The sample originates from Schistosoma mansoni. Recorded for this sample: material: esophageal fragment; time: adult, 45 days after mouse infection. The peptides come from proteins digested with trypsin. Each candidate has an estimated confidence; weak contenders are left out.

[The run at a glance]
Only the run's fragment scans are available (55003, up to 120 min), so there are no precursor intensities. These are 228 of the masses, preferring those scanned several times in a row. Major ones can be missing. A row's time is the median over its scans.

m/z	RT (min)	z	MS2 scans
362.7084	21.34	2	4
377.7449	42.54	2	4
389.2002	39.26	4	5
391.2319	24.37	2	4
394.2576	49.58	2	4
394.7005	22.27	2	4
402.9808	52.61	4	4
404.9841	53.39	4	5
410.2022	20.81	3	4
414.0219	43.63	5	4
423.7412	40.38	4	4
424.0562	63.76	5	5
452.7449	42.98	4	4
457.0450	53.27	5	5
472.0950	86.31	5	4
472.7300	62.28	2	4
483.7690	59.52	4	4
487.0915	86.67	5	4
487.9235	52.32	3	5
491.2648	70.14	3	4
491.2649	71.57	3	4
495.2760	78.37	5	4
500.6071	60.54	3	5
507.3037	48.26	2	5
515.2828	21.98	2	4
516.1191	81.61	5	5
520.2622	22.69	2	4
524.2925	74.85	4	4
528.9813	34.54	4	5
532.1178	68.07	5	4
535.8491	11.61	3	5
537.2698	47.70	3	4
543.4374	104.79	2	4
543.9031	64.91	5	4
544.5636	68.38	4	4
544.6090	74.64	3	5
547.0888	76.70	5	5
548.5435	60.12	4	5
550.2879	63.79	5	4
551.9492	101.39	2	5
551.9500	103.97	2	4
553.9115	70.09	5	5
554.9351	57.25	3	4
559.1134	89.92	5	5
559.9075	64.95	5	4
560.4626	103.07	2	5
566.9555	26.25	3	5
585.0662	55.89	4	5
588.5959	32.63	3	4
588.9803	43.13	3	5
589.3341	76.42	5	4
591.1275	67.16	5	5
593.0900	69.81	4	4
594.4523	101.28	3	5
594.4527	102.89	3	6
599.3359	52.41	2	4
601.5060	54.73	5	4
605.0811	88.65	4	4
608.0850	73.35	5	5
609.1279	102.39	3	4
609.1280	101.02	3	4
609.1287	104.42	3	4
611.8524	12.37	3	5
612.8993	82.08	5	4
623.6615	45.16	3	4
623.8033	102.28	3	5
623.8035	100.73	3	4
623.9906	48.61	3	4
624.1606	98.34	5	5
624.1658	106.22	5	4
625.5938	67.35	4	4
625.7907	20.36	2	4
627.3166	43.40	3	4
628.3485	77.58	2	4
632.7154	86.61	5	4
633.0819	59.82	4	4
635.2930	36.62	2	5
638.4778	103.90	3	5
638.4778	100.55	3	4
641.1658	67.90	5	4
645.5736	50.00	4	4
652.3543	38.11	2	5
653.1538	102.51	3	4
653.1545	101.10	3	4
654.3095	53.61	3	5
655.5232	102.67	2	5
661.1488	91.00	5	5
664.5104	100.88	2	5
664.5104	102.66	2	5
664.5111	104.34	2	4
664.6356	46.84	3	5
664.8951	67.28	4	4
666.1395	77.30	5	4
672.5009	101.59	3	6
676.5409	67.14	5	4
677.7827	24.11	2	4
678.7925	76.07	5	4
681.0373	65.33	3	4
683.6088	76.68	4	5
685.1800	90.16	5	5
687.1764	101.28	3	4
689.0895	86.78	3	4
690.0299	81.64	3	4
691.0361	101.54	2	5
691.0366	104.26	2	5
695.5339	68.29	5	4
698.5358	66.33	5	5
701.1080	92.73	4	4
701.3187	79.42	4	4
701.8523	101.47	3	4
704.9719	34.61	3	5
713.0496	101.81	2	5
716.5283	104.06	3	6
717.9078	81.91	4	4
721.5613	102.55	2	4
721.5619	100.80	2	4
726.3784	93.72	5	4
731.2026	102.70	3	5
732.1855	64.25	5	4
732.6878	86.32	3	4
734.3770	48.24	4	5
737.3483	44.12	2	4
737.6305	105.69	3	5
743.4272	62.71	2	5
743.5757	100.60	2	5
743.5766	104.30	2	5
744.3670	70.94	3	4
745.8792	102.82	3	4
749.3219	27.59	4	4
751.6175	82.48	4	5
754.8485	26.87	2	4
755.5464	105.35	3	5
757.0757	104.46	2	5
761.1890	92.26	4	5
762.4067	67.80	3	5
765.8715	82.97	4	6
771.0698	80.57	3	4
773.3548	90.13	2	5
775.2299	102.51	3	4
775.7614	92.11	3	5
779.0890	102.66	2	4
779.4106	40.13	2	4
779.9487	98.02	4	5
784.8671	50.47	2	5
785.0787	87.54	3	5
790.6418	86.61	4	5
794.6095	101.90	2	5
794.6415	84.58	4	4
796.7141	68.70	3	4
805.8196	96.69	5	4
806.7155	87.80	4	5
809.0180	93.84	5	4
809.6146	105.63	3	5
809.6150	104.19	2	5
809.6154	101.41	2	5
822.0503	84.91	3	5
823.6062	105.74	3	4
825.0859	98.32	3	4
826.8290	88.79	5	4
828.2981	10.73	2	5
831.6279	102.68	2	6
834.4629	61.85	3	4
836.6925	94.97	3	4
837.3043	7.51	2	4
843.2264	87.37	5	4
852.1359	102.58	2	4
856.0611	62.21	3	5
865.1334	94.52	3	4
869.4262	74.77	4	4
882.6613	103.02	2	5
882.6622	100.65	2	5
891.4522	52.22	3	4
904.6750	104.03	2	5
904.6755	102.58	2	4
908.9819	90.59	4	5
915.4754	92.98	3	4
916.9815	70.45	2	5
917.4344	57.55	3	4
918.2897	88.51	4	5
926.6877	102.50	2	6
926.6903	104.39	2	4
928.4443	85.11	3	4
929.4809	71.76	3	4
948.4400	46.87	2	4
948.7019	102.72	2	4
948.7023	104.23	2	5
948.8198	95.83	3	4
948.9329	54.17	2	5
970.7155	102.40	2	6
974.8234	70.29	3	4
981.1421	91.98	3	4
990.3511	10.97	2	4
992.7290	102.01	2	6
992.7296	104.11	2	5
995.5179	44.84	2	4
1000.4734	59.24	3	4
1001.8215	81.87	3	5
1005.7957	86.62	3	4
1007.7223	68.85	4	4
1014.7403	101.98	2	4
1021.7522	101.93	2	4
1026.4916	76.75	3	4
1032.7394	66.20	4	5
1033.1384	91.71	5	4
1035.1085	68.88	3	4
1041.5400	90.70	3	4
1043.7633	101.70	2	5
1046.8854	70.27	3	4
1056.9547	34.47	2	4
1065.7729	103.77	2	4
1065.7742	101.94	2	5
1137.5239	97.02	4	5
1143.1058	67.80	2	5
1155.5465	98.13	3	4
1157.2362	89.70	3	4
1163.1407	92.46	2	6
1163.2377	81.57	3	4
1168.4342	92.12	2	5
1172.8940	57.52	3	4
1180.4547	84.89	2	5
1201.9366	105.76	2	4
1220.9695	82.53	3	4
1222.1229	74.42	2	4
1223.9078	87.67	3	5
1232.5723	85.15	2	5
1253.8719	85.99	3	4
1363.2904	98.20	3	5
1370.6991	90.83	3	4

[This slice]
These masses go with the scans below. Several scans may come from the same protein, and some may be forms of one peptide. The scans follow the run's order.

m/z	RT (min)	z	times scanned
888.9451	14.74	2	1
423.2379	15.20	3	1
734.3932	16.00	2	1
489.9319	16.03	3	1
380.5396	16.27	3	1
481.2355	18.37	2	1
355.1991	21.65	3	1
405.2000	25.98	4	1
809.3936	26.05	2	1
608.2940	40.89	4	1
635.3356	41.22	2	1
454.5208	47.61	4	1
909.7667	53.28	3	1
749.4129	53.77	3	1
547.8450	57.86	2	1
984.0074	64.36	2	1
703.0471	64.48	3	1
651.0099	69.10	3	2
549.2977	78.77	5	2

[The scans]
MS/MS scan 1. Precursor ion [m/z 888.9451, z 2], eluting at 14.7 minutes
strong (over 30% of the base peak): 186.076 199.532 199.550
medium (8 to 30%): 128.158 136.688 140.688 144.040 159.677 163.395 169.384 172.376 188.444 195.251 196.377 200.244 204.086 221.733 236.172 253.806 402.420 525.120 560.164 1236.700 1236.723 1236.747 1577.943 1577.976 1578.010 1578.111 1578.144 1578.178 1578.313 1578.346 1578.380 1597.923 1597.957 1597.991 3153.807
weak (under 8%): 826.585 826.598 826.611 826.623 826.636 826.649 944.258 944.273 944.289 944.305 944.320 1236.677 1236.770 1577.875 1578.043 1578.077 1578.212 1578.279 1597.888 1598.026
Ions assigned: no assignments
Sequence: unidentified

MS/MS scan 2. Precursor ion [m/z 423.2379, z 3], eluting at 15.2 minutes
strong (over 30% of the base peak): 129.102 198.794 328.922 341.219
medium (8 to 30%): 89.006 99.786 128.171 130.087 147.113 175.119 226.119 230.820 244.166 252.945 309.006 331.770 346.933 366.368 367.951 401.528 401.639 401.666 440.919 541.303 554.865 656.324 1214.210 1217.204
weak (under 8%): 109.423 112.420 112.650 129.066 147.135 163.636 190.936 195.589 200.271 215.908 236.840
Ions assigned:
mz,ion
147.113,y1+ +K
244.166,y2+ +P
341.219,y3+ +P
541.303,y5+ +EA
656.324,y6+ +D
129.102,y1-H2O+
130.087,y1-NH3+
Sequence: KAANKVDEAPPK
How sure: probable, 90%
Source protein: Putative 60s ribosomal protein L4 (G4VJ35)

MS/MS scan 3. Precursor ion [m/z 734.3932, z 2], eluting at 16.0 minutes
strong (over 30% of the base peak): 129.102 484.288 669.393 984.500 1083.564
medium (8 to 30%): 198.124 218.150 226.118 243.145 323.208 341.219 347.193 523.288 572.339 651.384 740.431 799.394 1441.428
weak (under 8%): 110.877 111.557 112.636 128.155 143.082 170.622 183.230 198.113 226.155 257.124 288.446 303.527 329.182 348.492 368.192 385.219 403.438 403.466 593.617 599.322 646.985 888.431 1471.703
Ions assigned:
mz,ion
218.150,y2+ +AK
347.193,y3+ +E
572.339,y5+ +PK
669.393,y6+ +P
740.431,y7+ +A
984.500,y9+ +DE
1083.564,y10+ +V
143.082,b2+ +AA
257.124,b3+ +N
385.219,b4+ +K
484.288,b5+ +V
799.394,b8+ +DEA
129.102,y1-H2O+
329.182,y3-H2O+
651.384,y6-H2O+
368.192,b4-NH3+
226.155,int(PK)
243.145,int(NK)
323.208,int(PPK)
523.288,int(PPKEA)
Sequence: AANKVDEAPPKEAK
How sure: secure, 99%
Source protein: Putative 60s ribosomal protein L4 (G4VJ35)

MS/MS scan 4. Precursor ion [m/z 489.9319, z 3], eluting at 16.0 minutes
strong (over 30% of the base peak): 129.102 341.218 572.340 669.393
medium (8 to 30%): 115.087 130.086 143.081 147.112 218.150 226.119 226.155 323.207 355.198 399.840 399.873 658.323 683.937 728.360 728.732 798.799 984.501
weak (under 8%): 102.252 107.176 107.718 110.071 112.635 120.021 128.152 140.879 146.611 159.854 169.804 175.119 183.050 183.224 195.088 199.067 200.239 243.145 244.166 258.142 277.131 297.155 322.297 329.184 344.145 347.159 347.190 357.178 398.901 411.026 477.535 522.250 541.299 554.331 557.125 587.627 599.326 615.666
The same neutral mass as scan 3, at another charge and at about the same time. Recurring here: that scan's b2+, y2+, y3+, y5+, y6+ and y9+.
Ions assigned:
mz,ion
147.112,y1+ +K
218.150,y2+ +A
347.190,y3+ +E
572.340,y5+ +PK
669.393,y6+ +P
984.501,y9+ +DEA
143.081,b2+ +AA
599.326,b6+
728.360,b7+ +E
129.102,y1-H2O+
130.086,y1-NH3+
329.184,y3-H2O+
554.331,y5-H2O+
115.087,a2+
226.155,int(PK)
243.145,int(NK)
323.207,int(PPK)
344.145,int(VDE)
355.198,int(PKE)
Sequence: AANKVDEAPPKEAK
How sure: secure, 99%
Source protein: Putative 60s ribosomal protein L4 (G4VJ35)

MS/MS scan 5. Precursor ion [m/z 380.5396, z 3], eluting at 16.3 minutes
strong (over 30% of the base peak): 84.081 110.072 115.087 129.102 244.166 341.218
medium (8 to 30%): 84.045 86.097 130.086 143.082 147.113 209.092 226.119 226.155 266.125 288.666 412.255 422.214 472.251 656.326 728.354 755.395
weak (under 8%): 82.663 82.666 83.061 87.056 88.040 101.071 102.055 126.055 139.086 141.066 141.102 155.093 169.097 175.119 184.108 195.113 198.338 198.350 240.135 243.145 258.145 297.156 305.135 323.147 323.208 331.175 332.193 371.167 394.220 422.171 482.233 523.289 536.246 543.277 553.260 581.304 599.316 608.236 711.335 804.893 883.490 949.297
Compared with scan 2, this peptide measures about 128.09 Da lighter. The peaks in common include scan 2's y1+, y2+, y3+ and y6+.
Ions assigned:
mz,ion
147.113,y1+ +K
244.166,y2+ +P
341.218,y3+ +P
412.255,y4+ +A
656.326,y6+ +DE
755.395,y7+ +V
883.490,y8+ +K
143.082,b2+ +AA
599.316,b6+
728.354,b7+ +E
129.102,y1-H2O+
130.086,y1-NH3+
226.155,y2-H2O+
323.208,y3-H2O+
523.289,y5-H2O+
184.108,b4-H2O++
581.304,b6-H2O+
711.335,b7-NH3+
115.087,a2+
84.045,immonium E-H2O
84.081,immonium K-NH3
87.056,immonium N
88.040,immonium D
102.055,immonium E
Sequence: AANKVDEAPPK
How sure: secure, 99%
Source protein: Putative 60s ribosomal protein L4 (G4VJ35)

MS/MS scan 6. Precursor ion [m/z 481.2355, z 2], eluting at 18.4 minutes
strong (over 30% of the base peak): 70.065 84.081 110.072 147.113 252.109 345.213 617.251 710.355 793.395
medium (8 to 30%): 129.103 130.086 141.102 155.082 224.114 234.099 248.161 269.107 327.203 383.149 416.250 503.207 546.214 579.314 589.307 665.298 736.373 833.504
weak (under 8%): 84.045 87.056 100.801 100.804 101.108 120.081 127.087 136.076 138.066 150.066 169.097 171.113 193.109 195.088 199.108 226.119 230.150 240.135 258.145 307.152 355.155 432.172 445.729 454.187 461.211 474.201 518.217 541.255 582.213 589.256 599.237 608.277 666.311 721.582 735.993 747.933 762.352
Ions assigned:
mz,ion
147.113,y1+ +K
248.161,y2+ +T
345.213,y3+ +P
416.250,y4+ +A
579.314,y5+ +Y
710.355,y6+ +M
252.109,b3+ +GGH
383.149,b4+ +M
546.214,b5+ +Y
617.251,b6+ +A
129.103,y1-H2O+
130.086,y1-NH3+
230.150,y2-H2O+
327.203,y3-H2O+
234.099,b3-H2O+
599.237,b6-H2O+
87.056,a2+
224.114,a3+
355.155,a4+
518.217,a5+
589.256,a6+
171.113,int(PT-CO)
195.088,int(GH)
199.108,int(PT)
269.107,int(HM)
432.172,int(HMY)
503.207,int(HMYA)
70.065,immonium P
84.081,immonium K-NH3
101.108,immonium K
110.072,immonium H
136.076,immonium Y
Sequence: GGHMYAPTK
How sure: probable, 90%
Source protein: Putative 60s ribosomal protein L4 (G4VJ35)
Further peaks fit a co-eluting peptide: APGFGDNRK [z=2] - b2+ 169.097, b3+ 226.119, y5+ 589.307, y6+ 736.373, y7+ 793.395

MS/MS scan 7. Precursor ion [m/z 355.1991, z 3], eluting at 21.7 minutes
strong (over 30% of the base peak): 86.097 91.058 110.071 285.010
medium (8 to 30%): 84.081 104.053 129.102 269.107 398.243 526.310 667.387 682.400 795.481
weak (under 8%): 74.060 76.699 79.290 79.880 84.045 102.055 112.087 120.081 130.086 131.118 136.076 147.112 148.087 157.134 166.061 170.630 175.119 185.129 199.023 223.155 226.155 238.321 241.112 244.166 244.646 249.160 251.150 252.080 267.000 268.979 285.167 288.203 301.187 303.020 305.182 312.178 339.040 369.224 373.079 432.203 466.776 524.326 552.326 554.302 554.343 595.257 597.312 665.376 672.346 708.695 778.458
Ions assigned:
mz,ion
147.112,y1+ +K
74.060,y1++
244.166,y2+ +P
301.187,y3+ +G
398.243,y4+ +P
554.343,y5+ +R
682.400,y6+ +Q
795.481,y7+ +L
466.776,y8++ +H
269.107,b2+ +MH
129.102,y1-H2O+
130.086,y1-NH3+
226.155,y2-H2O+
665.376,y6-NH3+
778.458,y7-NH3+
241.112,a2+
84.045,immonium Q-NH3
84.081,immonium K-NH3
86.097,immonium L/I
104.053,immonium M
110.071,immonium H
112.087,immonium R-NH3
Sequence: MHLQRPGPK
How sure: secure, 99%
Source protein: Putative 60s ribosomal protein L4 (G4VJ35)

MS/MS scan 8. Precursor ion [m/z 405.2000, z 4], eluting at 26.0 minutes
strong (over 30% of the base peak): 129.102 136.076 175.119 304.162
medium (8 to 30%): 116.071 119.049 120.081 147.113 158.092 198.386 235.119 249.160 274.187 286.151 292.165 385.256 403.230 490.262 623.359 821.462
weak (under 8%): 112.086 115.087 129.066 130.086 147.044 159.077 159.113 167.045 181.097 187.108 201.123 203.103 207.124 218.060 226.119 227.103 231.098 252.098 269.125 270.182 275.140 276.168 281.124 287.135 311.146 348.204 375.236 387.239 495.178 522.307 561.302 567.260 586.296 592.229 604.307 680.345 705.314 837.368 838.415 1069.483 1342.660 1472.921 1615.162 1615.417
Ions assigned:
mz,ion
175.119,y1+ +R
304.162,y2+ +E
403.230,y3+ +V
490.262,y4+ +S
604.307,y5+ +N
292.165,b2+ +YK
158.092,y1-NH3+
286.151,y2-H2O+
287.135,y2-NH3+
586.296,y5-H2O+
275.140,b2-NH3+
387.239,b3-H2O+
159.077,int(GT)
159.113,int(SV-CO)
187.108,int(SV)
207.124,int(PH-CO)
218.060,int(GC(cam))
235.119,int(PH)
348.204,int(LPH)
112.086,immonium R-NH3
136.076,immonium Y
Sequence: YKLPHGC(cam)GTNSVER
How sure: probable, 90%
Source protein: Large ribosomal subunit protein eL14 (Q15ER7)

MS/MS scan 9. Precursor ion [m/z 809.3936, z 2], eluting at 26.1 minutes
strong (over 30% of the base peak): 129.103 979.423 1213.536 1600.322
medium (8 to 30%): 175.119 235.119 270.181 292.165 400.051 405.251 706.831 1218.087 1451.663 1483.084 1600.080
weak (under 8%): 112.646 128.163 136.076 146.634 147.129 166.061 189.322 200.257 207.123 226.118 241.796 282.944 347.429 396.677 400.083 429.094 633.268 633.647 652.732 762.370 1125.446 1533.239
Ions assigned:
mz,ion
175.119,y1+ +R
762.370,y7+
979.423,y9+ +GC(cam)
1213.536,y11+ +PH
292.165,b2+ +YK
405.251,b3+ +L
207.123,int(PH-CO)
235.119,int(PH)
136.076,immonium Y
Sequence: YKLPHGC(cam)GTNSVER
How sure: probable, 90%
Source protein: Large ribosomal subunit protein eL14 (Q15ER7)

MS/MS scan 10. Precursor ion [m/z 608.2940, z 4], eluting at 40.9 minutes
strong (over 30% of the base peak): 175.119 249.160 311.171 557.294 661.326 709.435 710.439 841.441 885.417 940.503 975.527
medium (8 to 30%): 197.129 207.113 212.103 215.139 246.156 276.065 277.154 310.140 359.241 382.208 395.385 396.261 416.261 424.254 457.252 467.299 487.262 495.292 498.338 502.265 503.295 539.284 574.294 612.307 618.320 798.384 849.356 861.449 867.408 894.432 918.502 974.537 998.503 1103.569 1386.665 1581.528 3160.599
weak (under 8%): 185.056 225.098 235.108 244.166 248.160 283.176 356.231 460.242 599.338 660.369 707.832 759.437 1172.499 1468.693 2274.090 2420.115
Ions assigned:
mz,ion
175.119,y1+ +R
487.262,y4+ +PSQ
574.294,y5+ +S
661.326,y6+ +S
798.384,y7+ +H
885.417,y8+ +S
998.503,y9+ +I
235.108,b2+ +FS
849.356,b7+
867.408,y8-H2O+
207.113,a2+
Sequence: FSNYHAEIENNLISHSSPSQR
How sure: secure, 99%
Source protein: Protein HID1 (A0A5K4EEH2)

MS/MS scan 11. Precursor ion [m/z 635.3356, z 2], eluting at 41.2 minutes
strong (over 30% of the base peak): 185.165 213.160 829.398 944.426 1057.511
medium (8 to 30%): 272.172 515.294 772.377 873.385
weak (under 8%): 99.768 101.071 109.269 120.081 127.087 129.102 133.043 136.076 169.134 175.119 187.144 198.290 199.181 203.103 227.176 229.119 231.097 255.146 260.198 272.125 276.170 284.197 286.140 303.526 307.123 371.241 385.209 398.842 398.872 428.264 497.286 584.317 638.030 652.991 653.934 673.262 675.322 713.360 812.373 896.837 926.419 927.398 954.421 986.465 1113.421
Ions assigned:
mz,ion
175.119,y1+ +R
272.172,y2+ +P
371.241,y3+ +V
428.264,y4+ +G
515.294,y5+ +S
675.322,y6+ +C(cam)
772.377,y7+ +P
829.398,y8+ +G
944.426,y9+ +D
1057.511,y10+ +I
213.160,b2+ +VL
255.146,y2-NH3+
497.286,y5-H2O+
812.373,y8-NH3+
926.419,y9-H2O+
927.398,y9-NH3+
185.165,a2+
199.181,int(LI-CO)
227.176,int(LI)
229.119,int(ID)
286.140,int(IDG)
133.043,immonium C(cam)
Sequence: VLIDGPC(cam)SGVPR
How sure: secure, 99%
Source protein: Large ribosomal subunit protein eL14 (Q15ER7)

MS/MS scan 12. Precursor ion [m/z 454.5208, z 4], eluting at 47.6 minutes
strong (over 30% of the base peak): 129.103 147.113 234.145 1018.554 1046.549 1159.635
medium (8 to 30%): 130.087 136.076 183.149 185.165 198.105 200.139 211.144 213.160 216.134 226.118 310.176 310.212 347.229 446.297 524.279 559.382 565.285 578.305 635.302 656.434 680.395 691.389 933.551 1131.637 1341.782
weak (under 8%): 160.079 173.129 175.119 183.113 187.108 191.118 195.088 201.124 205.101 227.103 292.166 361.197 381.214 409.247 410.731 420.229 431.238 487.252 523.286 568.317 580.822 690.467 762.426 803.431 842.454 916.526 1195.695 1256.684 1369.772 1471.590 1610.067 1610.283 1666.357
Ions assigned:
mz,ion
147.113,y1+ +K
234.145,y2+ +S
347.229,y3+ +L
446.297,y4+ +V
559.382,y5+ +L
656.434,y6+ +P
195.088,b2+ +GH
565.285,b5+ +RVD
361.197,b6++ +R
410.731,b7++ +V
1046.549,b9+ +PE
1159.635,b10+ +L
1256.684,b11+ +P
1369.772,b12+ +L
129.103,y1-H2O+
130.087,y1-NH3+
216.134,y2-H2O+
803.431,b7-NH3+
1018.554,a9+
1131.637,a10+
1341.782,a12+
173.129,int(LS-CO)
183.113,int(LS-H2O)
183.149,int(LP-CO)
185.165,int(LV-CO)
201.124,int(LS)
211.144,int(LP)
213.160,int(LV)
227.103,int(PE)
310.212,int(PLV)
Sequence: GHRVDRVPELPLVLSK
How sure: secure, 99%
Source protein: Putative 60s ribosomal protein L4 (G4VJ35)

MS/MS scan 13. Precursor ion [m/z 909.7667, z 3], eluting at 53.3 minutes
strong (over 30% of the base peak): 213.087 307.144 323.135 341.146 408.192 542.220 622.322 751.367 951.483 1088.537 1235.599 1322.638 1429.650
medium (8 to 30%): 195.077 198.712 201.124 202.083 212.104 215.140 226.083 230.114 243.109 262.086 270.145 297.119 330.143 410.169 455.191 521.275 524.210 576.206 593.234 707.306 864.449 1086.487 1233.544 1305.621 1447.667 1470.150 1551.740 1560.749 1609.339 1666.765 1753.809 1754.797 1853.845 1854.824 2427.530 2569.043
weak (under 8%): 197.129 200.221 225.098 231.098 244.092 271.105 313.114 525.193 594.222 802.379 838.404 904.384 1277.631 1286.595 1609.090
Ions assigned:
mz,ion
307.144,y2+ +C(cam)K
408.192,y3+ +T
521.275,y4+ +I
622.322,y5+ +T
751.367,y6+ +E
864.449,y7+ +I
951.483,y8+ +S
1088.537,y9+ +H
1235.599,y10+ +F
1322.638,y11+ +S
1551.740,y13+ +TQ
1666.765,y14+ +D
1753.809,y15+ +S
231.098,b2+ +ET
1305.621,y11-NH3+
213.087,b2-H2O+
341.146,b3-H2O+
455.191,b4-H2O+
542.220,b5-H2O+
197.129,int(LT-H2O)
201.124,int(SL)
202.083,int(NS)
212.104,int(TQ-H2O)
215.140,int(LT)
225.098,int(HS)
230.114,int(TQ)
243.109,int(QN)
262.086,int(TC(cam))
330.143,int(QNS)
Sequence: ETQNSSLLTSDTQSFHSIETITC(cam)K
How sure: secure, 99%
Source protein: Protein HID1 (A0A5K4EEH2)

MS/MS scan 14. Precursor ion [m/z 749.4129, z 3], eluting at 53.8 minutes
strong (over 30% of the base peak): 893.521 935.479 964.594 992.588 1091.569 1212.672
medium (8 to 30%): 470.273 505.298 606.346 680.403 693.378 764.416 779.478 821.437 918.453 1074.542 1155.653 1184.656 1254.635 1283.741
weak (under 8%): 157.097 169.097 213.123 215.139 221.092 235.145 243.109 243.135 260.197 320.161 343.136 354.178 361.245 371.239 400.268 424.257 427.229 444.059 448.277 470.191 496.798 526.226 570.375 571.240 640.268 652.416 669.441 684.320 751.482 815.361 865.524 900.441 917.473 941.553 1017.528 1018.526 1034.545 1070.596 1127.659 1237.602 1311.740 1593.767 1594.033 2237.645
Ions assigned:
mz,ion
260.197,y2+ +IK
361.245,y3+ +T
448.277,y4+ +S
505.298,y5+ +G
606.346,y6+ +T
693.378,y7+ +S
764.416,y8+ +A
821.437,y9+ +G
935.479,y10+ +N
1034.545,y11+ +V
1091.569,y12+ +G
1254.635,y13+ +Y
213.123,b2+ +(ac)-AV
470.273,b4+ +TR
680.403,b6+ +PI
779.478,b7+ +V
893.521,b8+ +N
992.588,b9+ +V
496.798,b9++
1155.653,b10+ +Y
1212.672,b11+ +G
1311.740,b12+ +V
917.473,y10-H2O+
918.453,y10-NH3+
1017.528,y11-NH3+
1074.542,y12-NH3+
1237.602,y13-NH3+
652.416,a6+
751.482,a7+
865.524,a8+
964.594,a9+
1127.659,a10+
1283.741,a12+
157.097,int(GV)
215.139,int(TI)
221.092,int(YG)
243.109,int(NGA)
320.161,int(VYG)
424.257,int(PIVN)
Sequence: (ac)-AVTRPIVNVYGVNGASTGSTIK
How sure: secure, 99%
Source protein: Putative 60s ribosomal protein L4 (G4VJ35)

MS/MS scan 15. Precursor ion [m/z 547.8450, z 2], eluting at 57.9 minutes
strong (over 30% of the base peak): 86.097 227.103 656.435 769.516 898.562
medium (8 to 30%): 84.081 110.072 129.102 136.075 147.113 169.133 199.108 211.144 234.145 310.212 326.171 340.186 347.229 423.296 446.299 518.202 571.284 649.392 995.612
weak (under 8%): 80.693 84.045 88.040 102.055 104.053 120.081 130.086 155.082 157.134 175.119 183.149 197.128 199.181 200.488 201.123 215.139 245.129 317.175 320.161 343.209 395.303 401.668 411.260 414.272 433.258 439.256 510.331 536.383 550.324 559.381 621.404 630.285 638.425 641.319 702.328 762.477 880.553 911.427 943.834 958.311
Relative to scan 12, the neutral mass is about 720.38 Da lighter. The peaks in common include scan 12's y1+, y2+, y3+, y4+, y5+ and y6+. Shifted by that mass: scan 12's b9+ to 326.171 (b3+ here), b10+ to 439.256 (b4+ here), b12+ to 649.392 (b6+ here).
Ions assigned:
mz,ion
147.113,y1+ +K
234.145,y2+ +S
347.229,y3+ +L
446.299,y4+ +V
559.381,y5+ +L
656.435,y6+ +P
769.516,y7+ +L
898.562,y8+ +E
995.612,y9+ +P
197.128,b2+ +VP
326.171,b3+ +E
439.256,b4+ +L
649.392,b6+ +PL
129.102,y1-H2O+
130.086,y1-NH3+
638.425,y6-H2O+
880.553,y8-H2O+
169.133,a2+
411.260,a4+
183.149,int(LP-CO)
199.108,int(PE-CO)
201.123,int(LS)
211.144,int(LP)
227.103,int(PE)
310.212,int(PLV)
340.186,int(PEL)
423.296,int(LPLV)
510.331,int(PLVLS)
550.324,int(PELPL)
84.045,immonium E-H2O
84.081,immonium K-NH3
86.097,immonium L/I
102.055,immonium E
Sequence: VPELPLVLSK
How sure: secure, 99%
Source protein: Putative 60s ribosomal protein L4 (G4VJ35)

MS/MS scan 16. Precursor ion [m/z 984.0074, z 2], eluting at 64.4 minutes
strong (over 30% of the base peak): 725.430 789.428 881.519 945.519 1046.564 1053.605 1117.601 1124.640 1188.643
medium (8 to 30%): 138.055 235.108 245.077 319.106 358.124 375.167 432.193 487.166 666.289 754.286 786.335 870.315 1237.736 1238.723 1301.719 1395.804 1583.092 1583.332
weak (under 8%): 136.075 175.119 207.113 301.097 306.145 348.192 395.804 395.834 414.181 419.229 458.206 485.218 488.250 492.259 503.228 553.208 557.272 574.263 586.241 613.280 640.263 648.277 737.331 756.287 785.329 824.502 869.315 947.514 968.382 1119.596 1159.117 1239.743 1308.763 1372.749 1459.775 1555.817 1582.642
Ions assigned:
mz,ion
175.119,y1+ +R
492.259,y4+ +VM(ox)A
789.428,y7+ +PSL
945.519,y9+ +GV
1046.564,y10+ +T
1117.601,y11+ +A
1188.643,y12+ +A
1301.719,y13+ +I
1372.749,y14+ +A
1459.775,y15+ +S
235.108,b2+ +YA
348.192,b3+ +I
666.289,b6+ +C(cam)SA
725.430,y7-CH4SO+
824.502,y8-CH4SO+
881.519,y9-CH4SO+
1053.605,y11-CH4SO+
1124.640,y12-CH4SO+
1308.763,y14-CH4SO+
1555.817,y16-CH4SO+
648.277,b6-H2O+
207.113,a2+
301.097,int(C(cam)SA-H2O)
319.106,int(C(cam)SA)
432.193,int(AIC(cam)S)
136.075,immonium Y
Sequence: YAIC(cam)SAIAATGVPSLVM(ox)AR
How sure: secure, 99%
Source protein: Putative 60s ribosomal protein L4 (G4VJ35)

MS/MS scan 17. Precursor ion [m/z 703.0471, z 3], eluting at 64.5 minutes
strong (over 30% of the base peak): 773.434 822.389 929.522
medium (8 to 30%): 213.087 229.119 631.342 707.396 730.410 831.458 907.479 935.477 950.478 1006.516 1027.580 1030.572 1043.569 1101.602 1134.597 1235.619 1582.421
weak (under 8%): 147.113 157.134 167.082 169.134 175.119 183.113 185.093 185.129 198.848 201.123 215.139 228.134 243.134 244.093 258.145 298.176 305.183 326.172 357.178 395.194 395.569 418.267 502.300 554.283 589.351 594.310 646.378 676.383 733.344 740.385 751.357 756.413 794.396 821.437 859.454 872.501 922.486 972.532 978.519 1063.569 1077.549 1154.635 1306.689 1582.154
Ions assigned:
mz,ion
175.119,y1+ +R
589.351,y5+
676.383,y6+ +S
773.434,y7+ +P
872.501,y8+ +V
929.522,y9+ +G
1030.572,y10+ +T
1101.602,y11+ +A
751.357,b6+
822.389,b7+ +A
935.477,b8+ +I
1006.516,b9+ +A
1077.549,b10+ +A
1235.619,b12+ +TG
756.413,y7-NH3+
1154.635,y12-H2O+
733.344,b6-H2O+
922.486,b18-H2O++
794.396,a7+
907.479,a8+
978.519,a9+
157.134,int(AI-CO)
167.082,int(PS-H2O)
183.113,int(SL-H2O)
185.093,int(PS)
185.129,int(AI)
201.123,int(SL)
258.145,int(TGV)
298.176,int(PSL)
Sequence: RYAIC(cam)SAIAATGVPSLVMAR
How sure: secure, 99%
Source protein: Putative 60s ribosomal protein L4 (G4VJ35)
Further peaks fit a co-eluting peptide: RHQTALNELALEVENLQK [z=3] - y1+ 147.113, y4+ 502.300, b5+ 594.310, y5+ 631.342, b6+ 707.396, y6+ 730.410, b7+ 821.437, y7+ 859.454, b8+ 950.478, y8+ 972.532, y9+ 1043.569, b9+ 1063.569, b10+ 1134.597

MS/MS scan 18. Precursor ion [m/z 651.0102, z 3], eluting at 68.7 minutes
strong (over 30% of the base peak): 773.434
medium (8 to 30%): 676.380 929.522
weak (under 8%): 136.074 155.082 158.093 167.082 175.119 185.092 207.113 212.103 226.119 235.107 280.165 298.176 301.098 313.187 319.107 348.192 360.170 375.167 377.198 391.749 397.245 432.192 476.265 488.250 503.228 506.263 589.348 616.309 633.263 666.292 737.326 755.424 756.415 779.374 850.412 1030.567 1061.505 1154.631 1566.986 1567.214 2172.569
Against scan 16, this peptide measures about 15.99 Da lighter. Recurring here: that scan's b2+, b3+, b6+ and y1+. Shifted by that mass: that scan's y4+ to 476.265, y7+ to 773.434, y9+ to 929.522, y10+ to 1030.567.
Ions assigned:
mz,ion
175.119,y1+ +R
377.198,y3+ +MA
476.265,y4+ +V
589.348,y5+ +L
676.380,y6+ +S
773.434,y7+ +P
929.522,y9+ +GV
1030.567,y10+ +T
235.107,b2+ +YA
348.192,b3+ +I
666.292,b6+ +C(cam)SA
779.374,b7+ +I
850.412,b8+ +A
158.093,y1-NH3+
360.170,y3-NH3+
755.424,y7-H2O+
1154.631,y12-H2O+
1061.505,b11-H2O+
207.113,a2+
167.082,int(PS-H2O)
185.092,int(PS)
280.165,int(PSL-H2O)
298.176,int(PSL)
301.098,int(C(cam)SA-H2O)
319.107,int(C(cam)SA)
397.245,int(VPSL)
432.192,int(AIC(cam)S)
136.074,immonium Y
Sequence: YAIC(cam)SAIAATGVPSLVMAR
How sure: secure, 99%
Source protein: Putative 60s ribosomal protein L4 (G4VJ35)

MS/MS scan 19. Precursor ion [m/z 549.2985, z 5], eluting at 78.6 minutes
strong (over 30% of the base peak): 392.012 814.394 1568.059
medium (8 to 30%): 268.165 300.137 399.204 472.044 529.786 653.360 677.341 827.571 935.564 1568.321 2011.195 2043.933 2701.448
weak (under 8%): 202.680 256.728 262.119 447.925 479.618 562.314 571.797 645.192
Ions assigned:
mz,ion
562.314,y4+
677.341,y5+ +D
814.394,y6+ +H
300.137,b3+ +MPA
399.204,b4+ +V
268.165,int(PAV)
Sequence: MPAVFTTPLRLDLLNFVHDQMRK
How sure: uncertain, 60%
Source protein: Putative 60s ribosomal protein L4 (G4VJ35), if the peptide is right

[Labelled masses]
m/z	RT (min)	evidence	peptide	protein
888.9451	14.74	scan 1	unknown	-
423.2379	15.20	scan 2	KAANKVDEAPPK	Putative 60s ribosomal protein L4 (G4VJ35)
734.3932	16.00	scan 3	AANKVDEAPPKEAK	Putative 60s ribosomal protein L4 (G4VJ35)
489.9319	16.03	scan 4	AANKVDEAPPKEAK	Putative 60s ribosomal protein L4 (G4VJ35)
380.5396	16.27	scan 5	AANKVDEAPPK	Putative 60s ribosomal protein L4 (G4VJ35)
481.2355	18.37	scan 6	GGHMYAPTK	Putative 60s ribosomal protein L4 (G4VJ35)
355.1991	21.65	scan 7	MHLQRPGPK	Putative 60s ribosomal protein L4 (G4VJ35)
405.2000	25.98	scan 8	YKLPHGC(cam)GTNSVER	Large ribosomal subunit protein eL14 (Q15ER7)
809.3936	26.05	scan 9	YKLPHGC(cam)GTNSVER	Large ribosomal subunit protein eL14 (Q15ER7)
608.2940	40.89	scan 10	FSNYHAEIENNLISHSSPSQR	Protein HID1 (A0A5K4EEH2)
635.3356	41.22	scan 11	VLIDGPC(cam)SGVPR	Large ribosomal subunit protein eL14 (Q15ER7)
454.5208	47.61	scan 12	GHRVDRVPELPLVLSK	Putative 60s ribosomal protein L4 (G4VJ35)
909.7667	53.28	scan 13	ETQNSSLLTSDTQSFHSIETITC(cam)K	Protein HID1 (A0A5K4EEH2)
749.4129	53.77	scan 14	(ac)-AVTRPIVNVYGVNGASTGSTIK	Putative 60s ribosomal protein L4 (G4VJ35)
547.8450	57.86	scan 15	VPELPLVLSK	Putative 60s ribosomal protein L4 (G4VJ35)
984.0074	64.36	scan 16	YAIC(cam)SAIAATGVPSLVM(ox)AR	Putative 60s ribosomal protein L4 (G4VJ35)
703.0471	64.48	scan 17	RYAIC(cam)SAIAATGVPSLVMAR	Putative 60s ribosomal protein L4 (G4VJ35)
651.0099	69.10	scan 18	YAIC(cam)SAIAATGVPSLVMAR	Putative 60s ribosomal protein L4 (G4VJ35)
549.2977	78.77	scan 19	MPAVFTTPLRLDLLNFVHDQMRK (uncertain)	Putative 60s ribosomal protein L4 (G4VJ35), if the peptide is right

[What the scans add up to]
- Scans 2, 3, 4, 5, 6, 7, 12, 14, 15, 16, 17 and 18: 10 peptides of Putative 60s ribosomal protein L4 (G4VJ35). These scans cover residues 2-23, 98-106, 121-156, 307-315 and 356-370 of its 375 residues. Scan 19 may belong here too.
- Scans 8, 9 and 11: 2 peptides of Large ribosomal subunit protein eL14 (Q15ER7). These scans cover residues 37-48 and 63-76 of its 146 residues.
- Scans 10 and 13: 2 peptides of Protein HID1 (A0A5K4EEH2). These scans cover residues 740-760 and 806-829 of its 965 residues.